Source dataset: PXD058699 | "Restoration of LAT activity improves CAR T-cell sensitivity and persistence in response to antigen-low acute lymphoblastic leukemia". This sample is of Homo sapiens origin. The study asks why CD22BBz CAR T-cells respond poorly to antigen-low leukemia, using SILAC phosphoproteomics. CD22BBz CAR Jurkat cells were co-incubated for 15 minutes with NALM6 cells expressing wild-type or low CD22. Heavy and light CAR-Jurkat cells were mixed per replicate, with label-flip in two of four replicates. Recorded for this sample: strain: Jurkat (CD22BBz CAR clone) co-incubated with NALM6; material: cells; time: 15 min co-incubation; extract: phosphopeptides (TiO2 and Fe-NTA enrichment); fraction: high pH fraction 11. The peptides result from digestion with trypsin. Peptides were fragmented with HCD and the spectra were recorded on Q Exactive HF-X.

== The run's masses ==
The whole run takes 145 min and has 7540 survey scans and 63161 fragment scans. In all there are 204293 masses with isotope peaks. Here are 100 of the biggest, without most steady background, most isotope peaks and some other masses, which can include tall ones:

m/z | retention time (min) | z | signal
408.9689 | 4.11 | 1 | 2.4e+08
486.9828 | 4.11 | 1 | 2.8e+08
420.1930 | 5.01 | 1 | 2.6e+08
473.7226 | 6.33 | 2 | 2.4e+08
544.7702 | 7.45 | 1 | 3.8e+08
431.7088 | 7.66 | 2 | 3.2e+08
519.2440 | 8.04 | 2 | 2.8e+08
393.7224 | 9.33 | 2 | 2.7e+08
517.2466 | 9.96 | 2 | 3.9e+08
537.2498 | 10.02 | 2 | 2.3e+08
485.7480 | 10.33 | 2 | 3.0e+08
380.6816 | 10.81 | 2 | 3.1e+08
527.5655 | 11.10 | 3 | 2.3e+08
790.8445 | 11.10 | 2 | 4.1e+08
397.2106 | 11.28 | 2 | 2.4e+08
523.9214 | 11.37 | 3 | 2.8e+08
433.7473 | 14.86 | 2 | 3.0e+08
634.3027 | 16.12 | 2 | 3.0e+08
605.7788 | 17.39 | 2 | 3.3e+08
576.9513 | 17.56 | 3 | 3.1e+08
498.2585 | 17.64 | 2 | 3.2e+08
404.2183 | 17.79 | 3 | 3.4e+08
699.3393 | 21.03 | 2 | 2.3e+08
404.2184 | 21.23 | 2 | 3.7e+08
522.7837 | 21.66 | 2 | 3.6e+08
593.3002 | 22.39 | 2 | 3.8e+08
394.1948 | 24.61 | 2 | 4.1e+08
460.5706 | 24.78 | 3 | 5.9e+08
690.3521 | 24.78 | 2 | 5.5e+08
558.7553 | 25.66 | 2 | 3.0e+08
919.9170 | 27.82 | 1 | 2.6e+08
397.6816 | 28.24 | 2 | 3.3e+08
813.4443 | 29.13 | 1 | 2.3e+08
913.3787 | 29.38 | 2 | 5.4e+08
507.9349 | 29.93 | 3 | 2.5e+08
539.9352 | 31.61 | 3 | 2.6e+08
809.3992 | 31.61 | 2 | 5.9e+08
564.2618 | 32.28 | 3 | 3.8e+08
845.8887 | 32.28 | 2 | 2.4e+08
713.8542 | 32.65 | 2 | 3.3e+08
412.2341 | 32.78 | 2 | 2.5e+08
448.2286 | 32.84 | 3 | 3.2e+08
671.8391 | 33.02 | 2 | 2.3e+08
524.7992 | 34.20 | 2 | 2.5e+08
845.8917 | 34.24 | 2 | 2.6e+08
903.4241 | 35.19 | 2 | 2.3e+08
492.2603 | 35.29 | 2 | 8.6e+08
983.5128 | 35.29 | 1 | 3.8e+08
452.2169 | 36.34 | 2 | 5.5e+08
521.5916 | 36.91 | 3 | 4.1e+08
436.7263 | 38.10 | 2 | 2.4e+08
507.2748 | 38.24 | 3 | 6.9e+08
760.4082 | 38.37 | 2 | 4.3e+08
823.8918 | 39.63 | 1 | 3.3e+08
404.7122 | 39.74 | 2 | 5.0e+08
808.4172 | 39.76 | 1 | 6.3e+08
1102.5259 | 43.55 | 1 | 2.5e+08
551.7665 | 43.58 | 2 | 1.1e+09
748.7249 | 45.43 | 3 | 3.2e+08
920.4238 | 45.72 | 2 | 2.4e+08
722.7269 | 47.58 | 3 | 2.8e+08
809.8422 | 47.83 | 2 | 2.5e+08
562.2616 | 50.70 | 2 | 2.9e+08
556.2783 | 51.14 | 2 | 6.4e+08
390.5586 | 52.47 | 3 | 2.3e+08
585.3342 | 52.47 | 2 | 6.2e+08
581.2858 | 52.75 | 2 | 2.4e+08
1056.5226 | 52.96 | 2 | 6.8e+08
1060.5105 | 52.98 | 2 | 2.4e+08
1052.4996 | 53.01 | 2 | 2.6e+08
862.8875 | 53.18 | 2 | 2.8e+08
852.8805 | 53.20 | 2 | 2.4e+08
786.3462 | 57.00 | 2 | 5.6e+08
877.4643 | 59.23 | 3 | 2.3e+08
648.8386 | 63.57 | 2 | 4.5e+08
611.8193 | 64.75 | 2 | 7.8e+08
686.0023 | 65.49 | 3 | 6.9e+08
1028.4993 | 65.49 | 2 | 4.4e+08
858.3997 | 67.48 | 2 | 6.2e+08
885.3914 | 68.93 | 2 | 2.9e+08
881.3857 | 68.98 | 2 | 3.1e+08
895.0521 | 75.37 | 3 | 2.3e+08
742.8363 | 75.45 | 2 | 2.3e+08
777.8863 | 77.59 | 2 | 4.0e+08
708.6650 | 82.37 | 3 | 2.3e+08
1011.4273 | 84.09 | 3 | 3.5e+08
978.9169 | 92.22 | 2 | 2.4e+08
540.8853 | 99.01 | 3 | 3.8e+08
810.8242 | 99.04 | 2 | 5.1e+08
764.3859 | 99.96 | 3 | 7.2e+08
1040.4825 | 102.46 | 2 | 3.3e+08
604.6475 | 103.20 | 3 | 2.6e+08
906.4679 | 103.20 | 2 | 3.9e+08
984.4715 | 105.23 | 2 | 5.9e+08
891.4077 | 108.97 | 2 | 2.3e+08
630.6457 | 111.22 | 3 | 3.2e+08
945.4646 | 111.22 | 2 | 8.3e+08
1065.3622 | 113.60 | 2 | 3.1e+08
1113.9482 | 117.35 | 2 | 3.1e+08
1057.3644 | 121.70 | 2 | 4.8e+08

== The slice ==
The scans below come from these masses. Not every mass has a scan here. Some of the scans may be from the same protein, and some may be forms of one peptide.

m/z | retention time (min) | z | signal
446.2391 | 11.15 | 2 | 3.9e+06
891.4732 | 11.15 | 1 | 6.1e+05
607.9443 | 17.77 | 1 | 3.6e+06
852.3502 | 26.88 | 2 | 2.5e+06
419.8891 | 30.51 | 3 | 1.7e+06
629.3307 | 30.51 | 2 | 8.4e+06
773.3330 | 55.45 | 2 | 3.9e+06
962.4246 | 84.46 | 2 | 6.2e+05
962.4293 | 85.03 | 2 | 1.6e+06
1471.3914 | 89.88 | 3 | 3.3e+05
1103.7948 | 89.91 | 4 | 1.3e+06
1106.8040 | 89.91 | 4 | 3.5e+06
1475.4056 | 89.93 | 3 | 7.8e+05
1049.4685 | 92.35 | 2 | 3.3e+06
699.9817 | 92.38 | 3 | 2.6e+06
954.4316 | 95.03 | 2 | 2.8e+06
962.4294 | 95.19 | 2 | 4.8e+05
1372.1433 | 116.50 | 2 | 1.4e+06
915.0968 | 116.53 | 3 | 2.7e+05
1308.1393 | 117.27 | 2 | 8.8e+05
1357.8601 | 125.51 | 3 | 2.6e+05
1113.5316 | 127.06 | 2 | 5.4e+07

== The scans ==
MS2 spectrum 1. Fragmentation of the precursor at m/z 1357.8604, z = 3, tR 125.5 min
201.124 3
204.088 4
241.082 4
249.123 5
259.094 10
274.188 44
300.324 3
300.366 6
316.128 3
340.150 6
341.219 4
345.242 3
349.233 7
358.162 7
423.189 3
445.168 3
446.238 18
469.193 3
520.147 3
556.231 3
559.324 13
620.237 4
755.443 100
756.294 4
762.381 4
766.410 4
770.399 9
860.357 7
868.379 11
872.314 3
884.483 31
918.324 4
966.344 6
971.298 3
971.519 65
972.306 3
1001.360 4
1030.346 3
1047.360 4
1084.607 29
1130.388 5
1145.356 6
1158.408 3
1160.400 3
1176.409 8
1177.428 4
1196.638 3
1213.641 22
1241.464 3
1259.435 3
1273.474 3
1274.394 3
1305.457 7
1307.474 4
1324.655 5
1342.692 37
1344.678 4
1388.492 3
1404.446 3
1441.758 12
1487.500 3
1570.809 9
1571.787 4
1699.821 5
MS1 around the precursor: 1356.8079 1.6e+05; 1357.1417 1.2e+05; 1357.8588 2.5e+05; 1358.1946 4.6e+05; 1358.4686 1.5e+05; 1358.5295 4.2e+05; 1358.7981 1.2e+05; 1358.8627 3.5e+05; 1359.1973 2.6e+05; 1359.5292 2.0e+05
Annotated peaks: 274.188 (y2); 446.238 (y4); 559.324 (y5); 755.443 (y7); 884.483 (y8); 971.519 (y9); 1084.607 (y10); 1213.641 (y11); 1342.692 (y12); 1441.758 (y13); 1570.809 (y14); 1699.821 (y15); 620.237 (b6); 1145.356 (b10); 1274.394 (b11); 1196.638 (y11-NH3); 918.324 (b9-H3PO4); 1047.360 (b10-H3PO4); 1176.409 (b11-H3PO4); 1305.457 (b12-H3PO4); 201.124 (internal LS); 241.082 (internal EE-H2O); 259.094 (internal EE); 316.128 (internal WE); 340.150 (internal EEV-H2O); 358.162 (internal EEV)
Putative peptide: GATM(ox)NEDS(ph)NEEEEES(ph)ENDWEEVEELSEPVLGDVR
How sure: 95%
Could also be: GAT(ph)M(ox)NEDSNEEEEES(ph)ENDWEEVEELSEPVLGDVR, 5%
Protein: DNA repair protein complementing XP-C cells (XPC, Q01831)

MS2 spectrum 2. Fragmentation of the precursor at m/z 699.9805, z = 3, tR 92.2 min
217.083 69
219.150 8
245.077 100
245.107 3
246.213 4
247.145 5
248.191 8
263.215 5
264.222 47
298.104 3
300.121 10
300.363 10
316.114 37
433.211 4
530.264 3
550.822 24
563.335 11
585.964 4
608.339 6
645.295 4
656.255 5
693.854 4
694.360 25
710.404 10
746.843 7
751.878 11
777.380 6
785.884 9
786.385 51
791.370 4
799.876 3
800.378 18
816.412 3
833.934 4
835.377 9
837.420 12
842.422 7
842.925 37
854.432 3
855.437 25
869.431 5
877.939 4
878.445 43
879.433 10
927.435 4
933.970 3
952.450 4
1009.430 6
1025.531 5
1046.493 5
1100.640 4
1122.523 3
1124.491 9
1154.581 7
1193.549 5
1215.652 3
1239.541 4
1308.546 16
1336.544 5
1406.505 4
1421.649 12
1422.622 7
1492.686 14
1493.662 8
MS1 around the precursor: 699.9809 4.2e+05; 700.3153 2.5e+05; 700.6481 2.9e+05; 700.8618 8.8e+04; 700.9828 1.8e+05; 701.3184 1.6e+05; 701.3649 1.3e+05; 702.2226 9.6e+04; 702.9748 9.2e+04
Annotated peaks: 264.222 (y2); 563.335 (y5); 710.404 (y6); 1100.640 (y9); 550.822 (y9++); 608.339 (y10++); 694.360 (y12++); 751.878 (y13++); 835.377 (y14++); 927.435 (y16++); 245.077 (b2); 316.114 (b3); 246.213 (y2-H2O); 786.385 (y14-H3PO4++); 842.925 (y15-H3PO4++); 878.445 (y16-H3PO4++); 298.104 (b3-H2O); 217.083 (a2); 300.121 (internal PSD)
Putative peptide: DEALS(ph)DGDDLR(+6)DFPSDLK(+4)
How sure: 99%
Protein: DNA repair protein complementing XP-C cells (XPC, Q01831)

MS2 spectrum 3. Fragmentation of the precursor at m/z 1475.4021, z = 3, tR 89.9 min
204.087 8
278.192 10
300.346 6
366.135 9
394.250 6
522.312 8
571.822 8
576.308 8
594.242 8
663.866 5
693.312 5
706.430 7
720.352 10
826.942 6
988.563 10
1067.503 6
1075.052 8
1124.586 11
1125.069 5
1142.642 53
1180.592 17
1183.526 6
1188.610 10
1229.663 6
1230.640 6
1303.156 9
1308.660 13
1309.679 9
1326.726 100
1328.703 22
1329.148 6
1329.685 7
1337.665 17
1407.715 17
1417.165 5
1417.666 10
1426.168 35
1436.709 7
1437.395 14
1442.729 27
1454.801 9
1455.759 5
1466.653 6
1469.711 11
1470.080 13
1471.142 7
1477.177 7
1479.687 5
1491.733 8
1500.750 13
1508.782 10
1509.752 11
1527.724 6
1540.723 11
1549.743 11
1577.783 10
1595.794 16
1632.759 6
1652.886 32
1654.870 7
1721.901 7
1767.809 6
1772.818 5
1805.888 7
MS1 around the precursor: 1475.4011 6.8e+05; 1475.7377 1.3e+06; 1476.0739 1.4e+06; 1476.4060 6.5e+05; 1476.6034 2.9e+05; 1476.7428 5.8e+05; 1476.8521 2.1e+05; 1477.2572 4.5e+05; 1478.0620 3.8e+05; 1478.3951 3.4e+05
Annotated peaks: 394.250 (y3); 522.312 (y4); 706.430 (y6); 988.563 (y9); 1142.642 (y11); 571.822 (y11++); 1229.663 (y12); 1326.726 (y13); 663.866 (y13++); 1454.801 (y14); 1652.886 (y16); 826.942 (y16++); 576.308 (b4); 720.352 (b6); 1067.503 (b9); 1180.592 (b10); 1308.660 (b11); 1407.715 (b12); 1508.782 (b13); 1595.794 (b14); 1075.052 (b19++); 1124.586 (b20++); 1188.610 (b21++); 1303.156 (b23++); 1549.743 (b27++); 1309.679 (y13-NH3); 1721.901 (y17-H3PO4); 1491.733 (b13-NH3); 1577.783 (b14-H2O); 1230.640 (b22-NH3++); 1337.665 (b24-H3PO4++); 1426.168 (b25-H2O++); 1436.709 (b26-H3PO4++); 1477.177 (b26-NH3++); 1500.750 (b27-H3PO4++); 1540.723 (b27-H2O++); 1632.759 (b29-H2O++); 1442.729 (precursor-H3PO4+++); 1469.711 (precursor-NH3+++)
Putative peptide: R(+6)FEHGSPSYIQVTSPLSQQVQTQS(ph)PTQPSPGPGQALQNVR(+6)
How sure: 98%
Protein: E1A-binding protein p400 (EP400, Q96L91) (or a close relative)

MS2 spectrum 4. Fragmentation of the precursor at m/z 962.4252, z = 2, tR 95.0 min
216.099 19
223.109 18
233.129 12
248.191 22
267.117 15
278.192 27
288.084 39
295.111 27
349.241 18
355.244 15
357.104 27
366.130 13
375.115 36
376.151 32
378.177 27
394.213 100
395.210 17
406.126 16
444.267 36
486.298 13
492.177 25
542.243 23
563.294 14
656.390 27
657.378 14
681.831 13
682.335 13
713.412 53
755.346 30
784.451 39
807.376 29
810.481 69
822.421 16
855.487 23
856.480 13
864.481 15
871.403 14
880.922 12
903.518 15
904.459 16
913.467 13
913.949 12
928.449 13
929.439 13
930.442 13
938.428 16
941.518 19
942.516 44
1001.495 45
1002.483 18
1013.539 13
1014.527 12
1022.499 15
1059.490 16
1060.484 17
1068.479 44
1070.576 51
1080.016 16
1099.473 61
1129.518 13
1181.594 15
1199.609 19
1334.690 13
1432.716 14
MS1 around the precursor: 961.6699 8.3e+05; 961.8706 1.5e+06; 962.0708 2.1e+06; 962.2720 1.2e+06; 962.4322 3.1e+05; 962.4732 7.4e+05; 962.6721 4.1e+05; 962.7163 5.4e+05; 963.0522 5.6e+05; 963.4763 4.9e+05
Annotated peaks: 278.192 (y2); 542.243 (y4); 1099.473 (y9); 295.111 (b2); 444.267 (y4-H3PO4); 1432.716 (y14-H3PO4); 807.376 (b8-H2O); 1001.495 (b10-H2O); 267.117 (a2)
Putative peptide: M(ox)FVSSSGLPPS(ph)PVPS(ph)PR(+6)
How sure: 75%
Protein: PABIR family member 2 (PABIR2, Q7Z309), if the peptide is right

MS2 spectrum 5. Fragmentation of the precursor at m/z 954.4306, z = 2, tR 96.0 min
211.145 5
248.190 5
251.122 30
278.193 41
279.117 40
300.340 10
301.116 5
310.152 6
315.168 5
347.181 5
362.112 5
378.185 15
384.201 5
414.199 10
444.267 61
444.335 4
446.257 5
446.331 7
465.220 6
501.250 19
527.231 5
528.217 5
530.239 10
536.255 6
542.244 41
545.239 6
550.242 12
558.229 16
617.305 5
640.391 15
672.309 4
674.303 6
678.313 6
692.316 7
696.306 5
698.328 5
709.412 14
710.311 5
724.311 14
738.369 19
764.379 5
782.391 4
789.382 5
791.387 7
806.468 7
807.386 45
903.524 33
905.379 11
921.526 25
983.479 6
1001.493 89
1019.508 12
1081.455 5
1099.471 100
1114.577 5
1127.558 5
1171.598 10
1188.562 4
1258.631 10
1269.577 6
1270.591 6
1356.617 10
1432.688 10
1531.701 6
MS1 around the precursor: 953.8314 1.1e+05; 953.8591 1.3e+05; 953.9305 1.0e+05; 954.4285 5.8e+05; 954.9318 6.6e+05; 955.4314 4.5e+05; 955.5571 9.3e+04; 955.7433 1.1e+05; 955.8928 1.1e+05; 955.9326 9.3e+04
Annotated peaks: 278.193 (y2); 542.244 (y4); 738.369 (y6); 1099.471 (y9); 550.242 (y9++); 1269.577 (y11); 1356.617 (y12); 279.117 (b2); 378.185 (b3); 465.220 (b4); 696.306 (b7); 444.267 (y4-H3PO4); 640.391 (y6-H3PO4); 807.386 (y7-H3PO4); 1001.493 (y9-H3PO4); 1081.455 (y9-H2O); 501.250 (y9-H3PO4++); 1114.577 (y10-H3PO4); 1171.598 (y11-H3PO4); 1258.631 (y12-H3PO4); 1432.688 (y14-H3PO4); 791.387 (b8-H2O); 251.122 (a2); 211.145 (internal LP); 362.112 (internal PPS(ph)); 1270.591 (y11 iso1)
Putative peptide: MFVSSSGLPPS(ph)PVPS(ph)PR(+6)
How sure: 99%
Protein: PABIR family member 2 (PABIR2, Q7Z309)

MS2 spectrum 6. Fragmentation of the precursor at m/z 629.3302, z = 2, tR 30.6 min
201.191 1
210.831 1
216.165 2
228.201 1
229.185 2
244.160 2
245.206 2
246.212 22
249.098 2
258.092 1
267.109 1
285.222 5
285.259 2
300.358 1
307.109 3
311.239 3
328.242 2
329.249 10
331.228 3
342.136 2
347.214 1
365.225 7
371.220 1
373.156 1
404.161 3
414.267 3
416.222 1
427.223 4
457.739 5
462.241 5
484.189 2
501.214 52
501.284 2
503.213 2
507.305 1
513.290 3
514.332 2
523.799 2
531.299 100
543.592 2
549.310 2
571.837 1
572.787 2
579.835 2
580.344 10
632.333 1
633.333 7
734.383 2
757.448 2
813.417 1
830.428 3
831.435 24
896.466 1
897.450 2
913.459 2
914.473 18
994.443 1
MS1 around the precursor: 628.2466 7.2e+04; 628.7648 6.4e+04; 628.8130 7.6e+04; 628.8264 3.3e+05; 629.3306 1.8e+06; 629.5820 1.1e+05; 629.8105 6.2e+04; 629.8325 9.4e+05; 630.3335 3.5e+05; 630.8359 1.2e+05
Annotated peaks: 307.109 (y2); 404.161 (y3); 501.214 (y4); 633.333 (y5); 734.383 (y6); 831.435 (y7); 416.222 (y7++); 572.787 (y9++); 246.212 (b2); 427.223 (b3); 757.448 (b6); 484.189 (y4-NH3); 813.417 (y7-H2O); 914.473 (y8-H3PO4); 994.443 (y8-H2O); 457.739 (y8-H3PO4++); 523.799 (y9-H3PO4++); 228.201 (b2-H2O); 229.185 (b2-NH3); 329.249 (b3-H3PO4); 507.305 (b9-H3PO4++); 580.344 (precursor-H3PO4++); 258.092 (internal PC(cam)); 331.228 (internal PTK(+4))
Putative peptide: LK(+4)T(ph)PTK(+4)PPC(cam)Q
How sure: 99%
Protein: E1A-binding protein p400 (EP400, Q96L91)

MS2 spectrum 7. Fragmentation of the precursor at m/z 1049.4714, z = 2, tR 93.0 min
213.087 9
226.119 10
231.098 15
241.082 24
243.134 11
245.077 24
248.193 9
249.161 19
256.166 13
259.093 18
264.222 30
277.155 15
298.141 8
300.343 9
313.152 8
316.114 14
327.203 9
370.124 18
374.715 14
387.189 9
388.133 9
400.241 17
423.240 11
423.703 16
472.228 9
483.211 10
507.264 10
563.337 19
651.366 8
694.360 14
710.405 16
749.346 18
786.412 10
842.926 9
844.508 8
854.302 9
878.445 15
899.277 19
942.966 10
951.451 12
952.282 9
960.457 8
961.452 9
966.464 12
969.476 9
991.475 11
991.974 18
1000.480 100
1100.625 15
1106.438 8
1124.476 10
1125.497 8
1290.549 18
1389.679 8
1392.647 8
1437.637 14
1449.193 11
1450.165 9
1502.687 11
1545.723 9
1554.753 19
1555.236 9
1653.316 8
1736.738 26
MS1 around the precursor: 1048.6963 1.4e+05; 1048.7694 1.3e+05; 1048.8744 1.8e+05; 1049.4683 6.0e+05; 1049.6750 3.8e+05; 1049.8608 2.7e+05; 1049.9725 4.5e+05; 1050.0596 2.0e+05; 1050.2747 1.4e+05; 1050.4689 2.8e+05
The same neutral mass as scan 2, in a different charge state. Shared peaks include scan 2's b2, b3, y2, y5, y6, y9 and y12++.
Annotated peaks: 264.222 (y2); 563.337 (y5); 710.405 (y6); 1100.625 (y9); 694.360 (y12++); 245.077 (b2); 316.114 (b3); 842.926 (y15-H3PO4++); 878.445 (y16-H3PO4++); 942.966 (y17-H3PO4++); 1290.549 (b12-H3PO4); 1437.637 (b13-H3PO4); 1736.738 (b16-H3PO4); 1000.480 (precursor-H3PO4++)
Putative peptide: DEALS(ph)DGDDLR(+6)DFPSDLK(+4)
How sure: 90%
Protein: DNA repair protein complementing XP-C cells (XPC, Q01831)

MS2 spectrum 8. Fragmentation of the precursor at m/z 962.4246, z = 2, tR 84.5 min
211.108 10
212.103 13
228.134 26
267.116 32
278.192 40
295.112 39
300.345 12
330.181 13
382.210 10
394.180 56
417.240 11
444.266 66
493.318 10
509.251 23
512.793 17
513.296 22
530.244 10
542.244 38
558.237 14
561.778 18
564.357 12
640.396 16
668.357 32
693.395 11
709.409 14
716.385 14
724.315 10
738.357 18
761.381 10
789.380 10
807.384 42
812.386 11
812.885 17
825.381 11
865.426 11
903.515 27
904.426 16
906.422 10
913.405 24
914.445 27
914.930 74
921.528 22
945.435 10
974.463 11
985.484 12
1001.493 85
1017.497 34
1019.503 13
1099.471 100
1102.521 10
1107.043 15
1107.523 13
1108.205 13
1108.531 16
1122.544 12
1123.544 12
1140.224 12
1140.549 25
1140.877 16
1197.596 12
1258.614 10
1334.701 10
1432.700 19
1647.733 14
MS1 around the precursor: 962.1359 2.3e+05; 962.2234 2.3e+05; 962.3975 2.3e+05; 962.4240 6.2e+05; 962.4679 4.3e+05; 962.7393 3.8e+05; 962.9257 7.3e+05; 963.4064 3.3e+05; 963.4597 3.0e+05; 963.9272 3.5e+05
Compared with scan 5, this peptide measures about 15.99 Da heavier. The peaks in common include scan 5's y2, y4 and y9. Moved by the same mass: scan 5's b2 to 295.112, b3 to 394.180.
Annotated peaks: 278.192 (y2); 542.244 (y4); 1099.471 (y9); 295.112 (b2); 394.180 (b3); 825.381 (b8); 444.266 (y4-H3PO4); 1432.700 (y14-H3PO4); 330.181 (b3-CH4SO); 761.381 (b8-CH4SO); 904.426 (b9-H2O); 267.116 (a2); 558.237 (internal PPS(ph)PV)
Putative peptide: M(ox)FVSSSGLPPS(ph)PVPS(ph)PR(+6)
How sure: 99%
Protein: PABIR family member 2 (PABIR2, Q7Z309)

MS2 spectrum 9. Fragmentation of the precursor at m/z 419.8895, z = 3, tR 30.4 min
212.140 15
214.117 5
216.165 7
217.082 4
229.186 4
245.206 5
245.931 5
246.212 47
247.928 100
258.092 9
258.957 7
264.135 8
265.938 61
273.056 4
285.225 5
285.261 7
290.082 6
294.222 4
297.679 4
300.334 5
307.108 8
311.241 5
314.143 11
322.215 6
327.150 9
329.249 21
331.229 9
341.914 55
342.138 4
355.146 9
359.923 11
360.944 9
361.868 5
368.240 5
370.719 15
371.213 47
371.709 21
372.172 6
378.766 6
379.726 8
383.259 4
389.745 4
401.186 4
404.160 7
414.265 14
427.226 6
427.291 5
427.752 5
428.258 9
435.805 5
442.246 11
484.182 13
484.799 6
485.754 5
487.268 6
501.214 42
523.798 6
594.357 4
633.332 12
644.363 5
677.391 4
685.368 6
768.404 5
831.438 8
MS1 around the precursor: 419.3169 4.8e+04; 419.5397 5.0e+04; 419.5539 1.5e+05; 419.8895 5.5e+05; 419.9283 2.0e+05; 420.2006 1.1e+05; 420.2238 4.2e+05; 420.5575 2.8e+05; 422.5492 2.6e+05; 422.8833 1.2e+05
Same neutral mass as scan 6, in a different charge state and at about the same time. Recurring here: that scan's b2, b3, y2, y3, y4, y5 and y7.
Annotated peaks: 307.108 (y2); 404.160 (y3); 501.214 (y4); 633.332 (y5); 831.438 (y7); 246.212 (b2); 427.226 (b3); 214.117 (b3++); 427.752 (b7++); 290.082 (y2-NH3); 484.182 (y4-NH3); 523.798 (y9-H3PO4++); 229.186 (b2-NH3); 329.249 (b3-H3PO4); 378.766 (b7-H3PO4++); 427.291 (b8-H3PO4++); 331.229 (internal PTK(+4)); 355.146 (internal PPC(cam)); 487.268 (internal K(+4)PPC(cam)); 685.368 (internal PTK(+4)PPC(cam))
Putative peptide: LK(+4)T(ph)PTK(+4)PPC(cam)Q
How sure: 98%
Protein: E1A-binding protein p400 (EP400, Q96L91)

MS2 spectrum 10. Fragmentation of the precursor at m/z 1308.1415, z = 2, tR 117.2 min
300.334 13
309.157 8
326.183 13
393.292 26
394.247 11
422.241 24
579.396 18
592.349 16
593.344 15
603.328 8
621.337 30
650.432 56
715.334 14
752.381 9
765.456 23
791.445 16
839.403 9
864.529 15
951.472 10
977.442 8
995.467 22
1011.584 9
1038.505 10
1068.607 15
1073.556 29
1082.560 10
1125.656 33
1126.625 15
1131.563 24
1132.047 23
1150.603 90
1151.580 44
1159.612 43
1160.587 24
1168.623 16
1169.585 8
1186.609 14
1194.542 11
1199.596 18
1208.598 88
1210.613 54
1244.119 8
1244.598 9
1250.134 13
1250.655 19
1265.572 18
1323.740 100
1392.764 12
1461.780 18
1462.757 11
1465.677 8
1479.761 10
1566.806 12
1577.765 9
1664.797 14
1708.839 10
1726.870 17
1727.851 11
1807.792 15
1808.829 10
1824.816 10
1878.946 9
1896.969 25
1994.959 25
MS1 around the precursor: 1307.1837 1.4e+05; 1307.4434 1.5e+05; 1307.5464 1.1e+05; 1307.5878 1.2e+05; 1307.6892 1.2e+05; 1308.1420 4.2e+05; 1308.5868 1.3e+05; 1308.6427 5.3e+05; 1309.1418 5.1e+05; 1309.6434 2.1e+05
Annotated peaks: 393.292 (y3); 579.396 (y5); 650.432 (y6); 765.456 (y7); 864.529 (y8); 1011.584 (y9); 1068.607 (y10); 1125.656 (y11); 1323.740 (y13); 1577.765 (y15); 1664.797 (y16); 1824.816 (y17); 1994.959 (y19); 1131.563 (y22++); 1208.598 (y24++); 1244.119 (y25++); 621.337 (b8); 791.445 (b10); 951.472 (b11); 1038.505 (b12); 1392.764 (y14-H3PO4); 1479.761 (y15-H3PO4); 1566.806 (y16-H3PO4); 1726.870 (y17-H3PO4); 1807.792 (y17-NH3); 1896.969 (y19-H3PO4); 1082.560 (y22-H3PO4++); 1159.612 (y24-H3PO4++); 1199.596 (y24-H2O++); 603.328 (b8-H2O); 1194.542 (b14-H3PO4); 593.344 (a8); 309.157 (internal PGPG); 422.241 (internal PGPGL)
Putative peptide: AGAPGPGLGLC(cam)SSS(ph)PTGGFVDASVLVR(+6)
How sure: 98%
Protein: E1A-binding protein p400 (EP400, Q96L91)

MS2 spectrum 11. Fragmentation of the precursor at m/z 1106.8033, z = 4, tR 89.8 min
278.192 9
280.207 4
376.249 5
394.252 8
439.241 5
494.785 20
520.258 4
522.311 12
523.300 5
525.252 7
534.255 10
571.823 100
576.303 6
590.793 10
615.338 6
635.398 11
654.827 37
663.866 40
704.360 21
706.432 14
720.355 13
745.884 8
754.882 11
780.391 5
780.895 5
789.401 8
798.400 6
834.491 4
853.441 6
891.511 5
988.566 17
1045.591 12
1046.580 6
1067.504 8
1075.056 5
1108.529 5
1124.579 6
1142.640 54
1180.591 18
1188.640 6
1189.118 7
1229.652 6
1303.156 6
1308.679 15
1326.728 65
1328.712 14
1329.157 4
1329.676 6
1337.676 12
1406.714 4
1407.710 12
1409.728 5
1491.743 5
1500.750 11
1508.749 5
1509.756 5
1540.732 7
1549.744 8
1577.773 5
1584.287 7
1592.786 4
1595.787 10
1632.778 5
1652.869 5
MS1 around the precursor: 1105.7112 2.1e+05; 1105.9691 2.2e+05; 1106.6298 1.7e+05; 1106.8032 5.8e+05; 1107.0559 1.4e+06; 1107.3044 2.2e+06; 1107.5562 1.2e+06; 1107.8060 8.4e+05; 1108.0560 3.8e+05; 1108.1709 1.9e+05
The same neutral mass as scan 3, at another charge and at about the same time. Shared peaks include that scan's y4, y6, y9, y11, y11++, y13, y13++ and y16.
Annotated peaks: 280.207 (y2); 394.252 (y3); 522.311 (y4); 635.398 (y5); 706.432 (y6); 834.491 (y7); 891.511 (y8); 988.566 (y9); 494.785 (y9++); 1045.591 (y10); 523.300 (y10++); 1142.640 (y11); 571.823 (y11++); 615.338 (y12++); 1326.728 (y13); 663.866 (y13++); 1652.869 (y16); 439.241 (b3); 576.303 (b4); 720.355 (b6); 1067.504 (b9); 534.255 (b9++); 1180.591 (b10); 590.793 (b10++); 654.827 (b11++); 1407.710 (b12); 704.360 (b12++); 1508.749 (b13); 754.882 (b13++); 1595.787 (b14); 798.400 (b14++); 1075.056 (b19++); 1124.579 (b20++); 1303.156 (b23++); 1549.744 (b27++); 1409.728 (y27-H3PO4++); 525.252 (b9-H2O++); 1491.743 (b13-NH3); 745.884 (b13-H2O++); 1577.773 (b14-H2O); 789.401 (b14-H2O++); 1337.676 (b24-H3PO4++); 1500.750 (b27-H3PO4++); 1540.732 (b27-H2O++); 1592.786 (b29-H3PO4++); 1632.778 (b29-H2O++); 1509.756 (b13 iso1)
Putative peptide: R(+6)FEHGSPSYIQVTSPLSQQVQTQS(ph)PTQPSPGPGQALQNVR(+6)
How sure: 95%
Protein: E1A-binding protein p400 (EP400, Q96L91) (or a close relative)

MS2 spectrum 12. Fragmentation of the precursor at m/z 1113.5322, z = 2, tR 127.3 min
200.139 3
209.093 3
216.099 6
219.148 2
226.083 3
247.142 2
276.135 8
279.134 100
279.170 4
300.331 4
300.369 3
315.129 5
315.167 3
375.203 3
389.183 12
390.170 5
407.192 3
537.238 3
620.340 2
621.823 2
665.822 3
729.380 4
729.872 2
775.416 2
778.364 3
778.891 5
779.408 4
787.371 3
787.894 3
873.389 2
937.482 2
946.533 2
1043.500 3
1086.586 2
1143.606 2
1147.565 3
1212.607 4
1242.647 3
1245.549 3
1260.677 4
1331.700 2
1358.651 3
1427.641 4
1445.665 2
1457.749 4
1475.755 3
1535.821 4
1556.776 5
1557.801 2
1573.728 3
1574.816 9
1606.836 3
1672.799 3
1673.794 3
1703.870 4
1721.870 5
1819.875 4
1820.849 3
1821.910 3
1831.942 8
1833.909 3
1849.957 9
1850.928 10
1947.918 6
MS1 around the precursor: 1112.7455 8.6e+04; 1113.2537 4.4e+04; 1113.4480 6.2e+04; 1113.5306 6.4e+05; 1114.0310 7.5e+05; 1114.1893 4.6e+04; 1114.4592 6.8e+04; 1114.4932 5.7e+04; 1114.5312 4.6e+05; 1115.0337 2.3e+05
Annotated peaks: 279.134 (y2); 407.192 (y3); 873.389 (b8); 1043.500 (b10); 1245.549 (b12); 1358.651 (b13); 1445.665 (b14); 1573.728 (b15); 787.371 (b15++); 1672.799 (b16); 1819.875 (b17); 1947.918 (b18); 389.183 (y3-H2O); 390.170 (y3-NH3); 537.238 (y4-NH3); 315.129 (b4-H3PO4); 775.416 (b8-H3PO4); 1147.565 (b12-H3PO4); 1260.677 (b13-H3PO4); 1427.641 (b14-H2O); 1475.755 (b15-H3PO4); 778.364 (b15-H2O++); 1574.816 (b16-H3PO4); 1721.870 (b17-H3PO4); 1849.957 (b18-H3PO4); 216.099 (internal SQ); 219.148 (internal VF-CO); 247.142 (internal VF); 276.135 (internal FQ); 315.167 (internal SQV); 375.203 (internal QVF); 1673.794 (b16 iso1)
Putative peptide: SSS(ph)APLIHGLSDLSQVFQPY
How sure: 40%
Could also be: S(ph)SSAPLIHGLSDLSQVFQPY, 40%; SS(ph)SAPLIHGLSDLSQVFQPY, 15%
Protein: PABIR family member 2 (PABIR2, Q7Z309)

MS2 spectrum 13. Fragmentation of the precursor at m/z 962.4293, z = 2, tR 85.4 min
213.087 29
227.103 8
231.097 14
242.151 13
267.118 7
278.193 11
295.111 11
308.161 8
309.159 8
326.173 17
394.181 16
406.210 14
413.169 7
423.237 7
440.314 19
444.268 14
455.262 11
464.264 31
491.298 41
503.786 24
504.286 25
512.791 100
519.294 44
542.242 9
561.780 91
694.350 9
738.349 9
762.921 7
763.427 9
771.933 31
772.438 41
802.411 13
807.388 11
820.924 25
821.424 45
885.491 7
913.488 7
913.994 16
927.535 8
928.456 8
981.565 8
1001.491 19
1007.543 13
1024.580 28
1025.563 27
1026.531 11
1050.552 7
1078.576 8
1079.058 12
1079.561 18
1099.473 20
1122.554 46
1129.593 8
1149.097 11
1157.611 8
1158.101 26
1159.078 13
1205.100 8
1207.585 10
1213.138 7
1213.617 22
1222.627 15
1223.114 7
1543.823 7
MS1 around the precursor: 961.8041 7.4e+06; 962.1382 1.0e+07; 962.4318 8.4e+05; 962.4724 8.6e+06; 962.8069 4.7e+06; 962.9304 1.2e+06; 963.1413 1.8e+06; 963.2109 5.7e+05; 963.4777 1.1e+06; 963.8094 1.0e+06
Annotated peaks: 278.193 (y2); 542.242 (y4); 1099.473 (y9); 295.111 (b2); 394.181 (b3); 444.268 (y4-H3PO4); 807.388 (y7-H3PO4); 267.118 (a2)
Putative peptide: M(ox)FVSSSGLPPS(ph)PVPS(ph)PR(+6)
How sure: 40%
Protein: PABIR family member 2 (PABIR2, Q7Z309), if the peptide is right

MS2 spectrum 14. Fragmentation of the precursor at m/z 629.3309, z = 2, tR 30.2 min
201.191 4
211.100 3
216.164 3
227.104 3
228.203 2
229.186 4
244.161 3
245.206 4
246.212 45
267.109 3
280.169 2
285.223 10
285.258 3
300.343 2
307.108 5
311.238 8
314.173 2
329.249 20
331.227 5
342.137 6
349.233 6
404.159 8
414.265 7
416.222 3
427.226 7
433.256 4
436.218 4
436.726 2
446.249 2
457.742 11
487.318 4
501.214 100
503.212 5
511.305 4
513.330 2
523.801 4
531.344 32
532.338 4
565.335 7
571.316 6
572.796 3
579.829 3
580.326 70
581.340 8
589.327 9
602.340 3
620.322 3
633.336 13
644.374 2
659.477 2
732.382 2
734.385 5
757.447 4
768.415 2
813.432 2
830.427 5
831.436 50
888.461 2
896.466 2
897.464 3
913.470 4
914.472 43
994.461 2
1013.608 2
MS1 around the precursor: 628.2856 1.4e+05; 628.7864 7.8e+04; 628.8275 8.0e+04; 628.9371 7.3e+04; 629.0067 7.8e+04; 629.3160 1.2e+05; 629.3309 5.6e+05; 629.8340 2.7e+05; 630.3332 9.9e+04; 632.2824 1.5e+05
The same neutral mass as scan 9, in a different charge state and at about the same time. Recurring here: that scan's b2, b3, y2, y3, y4, y5 and y7.
Annotated peaks: 307.108 (y2); 404.159 (y3); 501.214 (y4); 633.336 (y5); 734.385 (y6); 831.436 (y7); 416.222 (y7++); 572.796 (y9++); 246.212 (b2); 427.226 (b3); 757.447 (b6); 813.432 (y7-H2O); 914.472 (y8-H3PO4); 457.742 (y8-H3PO4++); 523.801 (y9-H3PO4++); 228.203 (b2-H2O); 229.186 (b2-NH3); 329.249 (b3-H3PO4); 659.477 (b6-H3PO4); 1013.608 (b9-H3PO4); 620.322 (precursor-H2O++); 331.227 (internal PTK(+4))
Putative peptide: LK(+4)T(ph)PTK(+4)PPC(cam)Q
How sure: 99%
Protein: E1A-binding protein p400 (EP400, Q96L91)

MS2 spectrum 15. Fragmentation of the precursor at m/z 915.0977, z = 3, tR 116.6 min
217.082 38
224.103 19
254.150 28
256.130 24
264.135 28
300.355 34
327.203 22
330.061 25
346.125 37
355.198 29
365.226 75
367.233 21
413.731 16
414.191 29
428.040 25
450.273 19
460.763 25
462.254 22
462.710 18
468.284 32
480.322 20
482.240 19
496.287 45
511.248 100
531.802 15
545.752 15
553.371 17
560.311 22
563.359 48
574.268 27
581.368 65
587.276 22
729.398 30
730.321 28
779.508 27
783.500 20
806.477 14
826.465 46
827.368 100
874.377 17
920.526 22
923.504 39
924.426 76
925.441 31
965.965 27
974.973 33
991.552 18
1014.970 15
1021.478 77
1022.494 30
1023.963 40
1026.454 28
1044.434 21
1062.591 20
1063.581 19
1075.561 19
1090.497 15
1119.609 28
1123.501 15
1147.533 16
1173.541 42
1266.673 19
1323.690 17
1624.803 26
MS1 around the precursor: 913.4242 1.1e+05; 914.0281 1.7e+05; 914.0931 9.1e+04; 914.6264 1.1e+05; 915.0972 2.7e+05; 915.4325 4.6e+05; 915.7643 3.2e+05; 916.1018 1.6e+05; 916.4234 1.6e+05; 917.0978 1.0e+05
Annotated peaks: 365.226 (y3); 730.321 (y6); 827.368 (y7); 414.191 (y7++); 924.426 (y8); 462.710 (y8++); 1021.478 (y9); 511.248 (y9++); 256.130 (b3); 355.198 (b4); 468.284 (b5); 581.368 (b6); 806.477 (b9); 920.526 (b11); 991.552 (b12); 1062.591 (b13); 1119.609 (b14); 1266.673 (b15); 1323.690 (b16); 729.398 (y7-H3PO4); 826.465 (y8-H3PO4); 413.731 (y8-H3PO4++); 923.504 (y9-H3PO4); 462.254 (y9-H3PO4++); 1090.497 (y10-H3PO4); 545.752 (y10-H3PO4++); 450.273 (b5-H2O); 563.359 (b6-H2O); 1624.803 (b19-H3PO4); 327.203 (a4); 553.371 (a6); 254.150 (internal PGV); 367.233 (internal PGVL)
Putative peptide: TPGVLLPGAGGAAGFGMTS(ph)PPPPTS(ph)PSR(+6)
How sure: 90%
Could also be: TPGVLLPGAGGAAGFGMTS(ph)PPPPT(ph)SPSR(+6), 5%
Protein: E1A-binding protein p400 (EP400, Q96L91) (or a close relative)

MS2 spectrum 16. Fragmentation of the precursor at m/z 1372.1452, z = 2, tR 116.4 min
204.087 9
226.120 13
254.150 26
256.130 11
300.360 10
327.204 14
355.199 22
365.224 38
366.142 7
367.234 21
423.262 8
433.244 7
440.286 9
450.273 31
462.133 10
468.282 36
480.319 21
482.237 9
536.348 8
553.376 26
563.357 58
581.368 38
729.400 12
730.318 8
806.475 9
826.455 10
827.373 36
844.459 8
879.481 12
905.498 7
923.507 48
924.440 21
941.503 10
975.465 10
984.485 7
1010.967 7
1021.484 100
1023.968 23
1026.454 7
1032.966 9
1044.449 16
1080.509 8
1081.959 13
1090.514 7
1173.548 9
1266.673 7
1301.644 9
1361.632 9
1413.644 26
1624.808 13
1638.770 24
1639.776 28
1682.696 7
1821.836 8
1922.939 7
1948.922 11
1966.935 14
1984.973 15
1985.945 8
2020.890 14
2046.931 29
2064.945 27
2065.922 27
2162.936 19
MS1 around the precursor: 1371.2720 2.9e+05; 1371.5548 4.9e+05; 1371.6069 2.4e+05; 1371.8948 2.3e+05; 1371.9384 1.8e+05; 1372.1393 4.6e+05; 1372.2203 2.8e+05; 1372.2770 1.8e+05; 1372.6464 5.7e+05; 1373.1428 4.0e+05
The same neutral mass as scan 15, in a different charge state and at about the same time. Recurring here: that scan's b6, b9, b15, y3, y6, y7, y8 and y9.
Annotated peaks: 365.224 (y3); 730.318 (y6); 827.373 (y7); 924.440 (y8); 1021.484 (y9); 2162.936 (y22); 1081.959 (y22++); 256.130 (b3); 355.199 (b4); 468.282 (b5); 581.368 (b6); 806.475 (b9); 1266.673 (b15); 729.400 (y7-H3PO4); 826.455 (y8-H3PO4); 923.507 (y9-H3PO4); 1090.514 (y10-H3PO4); 2064.945 (y22-H3PO4); 1032.966 (y22-H3PO4++); 450.273 (b5-H2O); 563.357 (b6-H2O); 1624.808 (b19-H3PO4); 327.204 (a4); 440.286 (a5); 553.376 (a6); 226.120 (internal PGA); 254.150 (internal PGV); 367.234 (internal PGVL); 480.319 (internal PGVLL)
Putative peptide: TPGVLLPGAGGAAGFGMTS(ph)PPPPTS(ph)PSR(+6)
How sure: 85%
Protein: E1A-binding protein p400 (EP400, Q96L91) (or a close relative)

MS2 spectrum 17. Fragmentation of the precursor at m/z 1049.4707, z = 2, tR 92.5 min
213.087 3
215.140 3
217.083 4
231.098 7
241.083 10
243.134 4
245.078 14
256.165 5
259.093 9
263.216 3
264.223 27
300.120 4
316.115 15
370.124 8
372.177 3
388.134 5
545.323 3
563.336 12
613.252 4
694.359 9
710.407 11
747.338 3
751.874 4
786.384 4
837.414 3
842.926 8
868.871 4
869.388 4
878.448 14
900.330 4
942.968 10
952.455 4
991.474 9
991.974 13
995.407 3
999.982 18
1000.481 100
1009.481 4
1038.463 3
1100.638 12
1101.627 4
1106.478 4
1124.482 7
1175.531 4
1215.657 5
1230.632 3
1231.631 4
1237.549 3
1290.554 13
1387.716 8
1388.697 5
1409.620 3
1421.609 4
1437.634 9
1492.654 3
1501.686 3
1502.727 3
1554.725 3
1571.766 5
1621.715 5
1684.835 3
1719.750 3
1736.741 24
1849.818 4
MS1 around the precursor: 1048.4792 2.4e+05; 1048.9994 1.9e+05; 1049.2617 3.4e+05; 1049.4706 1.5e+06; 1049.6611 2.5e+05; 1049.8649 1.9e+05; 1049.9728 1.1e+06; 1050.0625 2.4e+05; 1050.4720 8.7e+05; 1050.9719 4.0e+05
The same precursor as scan 7 and at about the same time. Shared peaks include scan 7's b2, b3, y2, y5, y6, y9 and y12++.
Annotated peaks: 264.223 (y2); 563.336 (y5); 710.407 (y6); 1100.638 (y9); 1215.657 (y10); 1387.716 (y12); 694.359 (y12++); 751.874 (y13++); 245.078 (b2); 316.115 (b3); 545.323 (y5-H2O); 1571.766 (y14-H3PO4); 786.384 (y14-H3PO4++); 1684.835 (y15-H3PO4); 842.926 (y15-H3PO4++); 878.448 (y16-H3PO4++); 942.968 (y17-H3PO4++); 613.252 (b6-H3PO4); 900.330 (b9-H3PO4); 1175.531 (b11-H3PO4); 1290.554 (b12-H3PO4); 1437.634 (b13-H3PO4); 1621.715 (b15-H3PO4); 1736.741 (b16-H3PO4); 868.871 (b16-H3PO4++); 1849.818 (b17-H3PO4); 217.083 (a2); 1000.481 (precursor-H3PO4++); 300.120 (internal PSD)
Putative peptide: DEALS(ph)DGDDLR(+6)DFPSDLK(+4)
How sure: 99%
Protein: DNA repair protein complementing XP-C cells (XPC, Q01831)

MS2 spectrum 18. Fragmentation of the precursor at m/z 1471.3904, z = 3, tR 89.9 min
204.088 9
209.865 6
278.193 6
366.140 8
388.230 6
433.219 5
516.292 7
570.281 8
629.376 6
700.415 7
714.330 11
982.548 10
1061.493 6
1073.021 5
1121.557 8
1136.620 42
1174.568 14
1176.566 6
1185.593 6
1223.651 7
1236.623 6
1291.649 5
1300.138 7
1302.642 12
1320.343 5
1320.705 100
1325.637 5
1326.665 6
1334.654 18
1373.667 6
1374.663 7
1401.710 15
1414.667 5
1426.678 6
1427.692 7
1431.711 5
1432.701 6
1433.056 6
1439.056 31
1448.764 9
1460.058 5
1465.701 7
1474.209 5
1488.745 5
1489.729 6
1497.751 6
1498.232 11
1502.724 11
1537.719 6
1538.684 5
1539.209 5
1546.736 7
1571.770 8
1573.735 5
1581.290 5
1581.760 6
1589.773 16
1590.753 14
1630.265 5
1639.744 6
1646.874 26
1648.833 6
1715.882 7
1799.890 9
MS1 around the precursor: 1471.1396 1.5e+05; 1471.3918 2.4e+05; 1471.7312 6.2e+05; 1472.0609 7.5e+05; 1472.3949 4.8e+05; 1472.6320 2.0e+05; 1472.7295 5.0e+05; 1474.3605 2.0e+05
Annotated peaks: 388.230 (y3); 516.292 (y4); 629.376 (y5); 700.415 (y6); 982.548 (y9); 1136.620 (y11); 1223.651 (y12); 1320.705 (y13); 1448.764 (y14); 1646.874 (y16); 433.219 (b3); 570.281 (b4); 714.330 (b6); 1061.493 (b9); 1174.568 (b10); 1302.642 (b11); 1401.710 (b12); 1502.724 (b13); 1589.773 (b14); 1799.890 (b16); 1121.557 (b20++); 1185.593 (b21++); 1300.138 (b23++); 1546.736 (b27++); 1431.711 (y14-NH3); 1715.882 (y17-H3PO4); 1571.770 (b14-H2O); 1291.649 (b23-NH3++); 1334.654 (b24-H3PO4++); 1374.663 (b24-H2O++); 1474.209 (b26-NH3++); 1497.751 (b27-H3PO4++); 1537.719 (b27-H2O++); 1630.265 (b29-NH3++); 1465.701 (precursor-NH3+++)
Putative peptide: RFEHGSPSYIQVTSPLSQQVQTQS(ph)PTQPSPGPGQALQNVR
How sure: 98%
Protein: E1A-binding protein p400 (EP400, Q96L91) (or a close relative)

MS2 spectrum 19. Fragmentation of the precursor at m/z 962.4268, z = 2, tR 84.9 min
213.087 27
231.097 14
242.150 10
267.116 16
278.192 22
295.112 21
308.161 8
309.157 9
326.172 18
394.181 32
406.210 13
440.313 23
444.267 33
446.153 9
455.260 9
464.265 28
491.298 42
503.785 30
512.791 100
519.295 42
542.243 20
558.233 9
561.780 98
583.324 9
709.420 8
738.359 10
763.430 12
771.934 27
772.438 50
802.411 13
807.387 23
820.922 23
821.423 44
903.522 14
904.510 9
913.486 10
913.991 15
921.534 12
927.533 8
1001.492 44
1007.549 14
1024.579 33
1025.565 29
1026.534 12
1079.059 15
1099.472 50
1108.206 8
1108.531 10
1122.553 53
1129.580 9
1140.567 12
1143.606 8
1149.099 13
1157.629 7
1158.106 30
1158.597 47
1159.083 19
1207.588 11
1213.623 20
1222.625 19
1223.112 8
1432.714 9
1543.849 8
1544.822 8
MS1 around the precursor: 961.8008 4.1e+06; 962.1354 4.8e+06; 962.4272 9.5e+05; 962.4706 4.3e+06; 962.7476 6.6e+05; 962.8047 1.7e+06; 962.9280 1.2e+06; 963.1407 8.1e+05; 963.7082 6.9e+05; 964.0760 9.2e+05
The same precursor as scan 8 and at about the same time. Shared peaks include scan 8's b2, b3, y2, y4 and y9.
Annotated peaks: 278.192 (y2); 542.243 (y4); 738.359 (y6); 1099.472 (y9); 295.112 (b2); 394.181 (b3); 444.267 (y4-H3PO4); 807.387 (y7-H3PO4); 267.116 (a2)
Putative peptide: M(ox)FVSSSGLPPS(ph)PVPS(ph)PR(+6)
How sure: 75%
Protein: PABIR family member 2 (PABIR2, Q7Z309), if the peptide is right

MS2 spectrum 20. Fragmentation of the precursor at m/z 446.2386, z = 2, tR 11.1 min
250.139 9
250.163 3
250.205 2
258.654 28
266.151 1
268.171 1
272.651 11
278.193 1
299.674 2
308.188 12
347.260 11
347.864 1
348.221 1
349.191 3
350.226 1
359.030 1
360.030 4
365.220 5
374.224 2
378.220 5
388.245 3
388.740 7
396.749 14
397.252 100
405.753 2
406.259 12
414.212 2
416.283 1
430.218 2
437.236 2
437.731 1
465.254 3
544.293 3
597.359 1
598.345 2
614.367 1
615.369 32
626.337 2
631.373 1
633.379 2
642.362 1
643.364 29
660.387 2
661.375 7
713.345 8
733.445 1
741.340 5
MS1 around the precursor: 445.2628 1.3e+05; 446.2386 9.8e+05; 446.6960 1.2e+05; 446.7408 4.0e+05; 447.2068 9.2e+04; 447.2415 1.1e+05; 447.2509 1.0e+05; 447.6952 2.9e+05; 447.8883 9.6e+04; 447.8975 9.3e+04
Annotated peaks: 250.205 (y2); 347.260 (y3); 250.163 (b2); 378.220 (b3); 741.340 (b6); 416.283 (y4-H3PO4); 631.373 (y6-H3PO4); 544.293 (b5-H3PO4); 272.651 (b5-H3PO4++); 643.364 (b6-H3PO4); 350.226 (a3); 713.345 (a6); 397.252 (precursor-H3PO4++); 437.236 (precursor-H2O++); 437.731 (precursor-NH3++)
Putative peptide: R(+6)SQS(ph)PVK(+4)
How sure: 99%
Protein: PABIR family member 2 (PABIR2, Q7Z309)

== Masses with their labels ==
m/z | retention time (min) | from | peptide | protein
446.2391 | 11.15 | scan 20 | R(+6)SQS(ph)PVK(+4) | PABIR2
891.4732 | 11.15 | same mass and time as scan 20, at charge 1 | R(+6)SQS(ph)PVK(+4) | PABIR2
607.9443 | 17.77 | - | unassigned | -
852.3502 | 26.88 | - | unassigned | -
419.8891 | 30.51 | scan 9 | LK(+4)T(ph)PTK(+4)PPC(cam)Q | EP400
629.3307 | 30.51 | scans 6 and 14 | LK(+4)T(ph)PTK(+4)PPC(cam)Q | EP400
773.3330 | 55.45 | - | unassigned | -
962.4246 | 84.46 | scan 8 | M(ox)FVSSSGLPPS(ph)PVPS(ph)PR(+6) | PABIR2
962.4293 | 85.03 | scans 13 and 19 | M(ox)FVSSSGLPPS(ph)PVPS(ph)PR(+6) (uncertain) | PABIR2, if the peptide is right
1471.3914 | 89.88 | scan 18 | RFEHGSPSYIQVTSPLSQQVQTQS(ph)PTQPSPGPGQALQNVR | EP400 (or a close relative)
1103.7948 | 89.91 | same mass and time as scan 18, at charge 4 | RFEHGSPSYIQVTSPLSQQVQTQS(ph)PTQPSPGPGQALQNVR | EP400 (or a close relative)
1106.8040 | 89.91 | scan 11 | R(+6)FEHGSPSYIQVTSPLSQQVQTQS(ph)PTQPSPGPGQALQNVR(+6) | EP400 (or a close relative)
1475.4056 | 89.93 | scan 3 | R(+6)FEHGSPSYIQVTSPLSQQVQTQS(ph)PTQPSPGPGQALQNVR(+6) | EP400 (or a close relative)
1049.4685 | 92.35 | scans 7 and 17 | DEALS(ph)DGDDLR(+6)DFPSDLK(+4) | XPC
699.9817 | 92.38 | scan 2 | DEALS(ph)DGDDLR(+6)DFPSDLK(+4) | XPC
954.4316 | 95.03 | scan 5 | MFVSSSGLPPS(ph)PVPS(ph)PR(+6) | PABIR2
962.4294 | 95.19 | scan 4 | M(ox)FVSSSGLPPS(ph)PVPS(ph)PR(+6) (uncertain) | PABIR2, if the peptide is right
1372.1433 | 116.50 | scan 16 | TPGVLLPGAGGAAGFGMTS(ph)PPPPTS(ph)PSR(+6) | EP400 (or a close relative)
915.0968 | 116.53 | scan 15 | TPGVLLPGAGGAAGFGMTS(ph)PPPPTS(ph)PSR(+6) (site uncertain) | EP400 (or a close relative)
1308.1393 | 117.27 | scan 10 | AGAPGPGLGLC(cam)SSS(ph)PTGGFVDASVLVR(+6) | EP400
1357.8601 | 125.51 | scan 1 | GATM(ox)NEDS(ph)NEEEEES(ph)ENDWEEVEELSEPVLGDVR (site uncertain) | XPC
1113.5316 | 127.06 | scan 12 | SSS(ph)APLIHGLSDLSQVFQPY (site uncertain) | PABIR2

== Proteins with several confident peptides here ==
- Scans 1, 2, 7 and 17: 2 peptides of DNA repair protein complementing XP-C cells (XPC, Q01831). These scans cover residues 90-107 and 115-148 of its 940 residues.
- Scans 3, 6, 9, 10, 11, 14, 15, 16 and 18: 4 peptides of E1A-binding protein p400 (EP400, Q96L91). These scans cover residues 112-178, 297-324 and 3150-3159 of its 3159 residues. 2 of the peptides could also come from a close relative.
- Scans 5, 8, 12 and 20: 3 peptides of PABIR family member 2 (PABIR2, Q7Z309). These scans cover residues 23-42, 127-143 and 148-154 of its 247 residues. Scans 4, 13 and 19 may belong here too.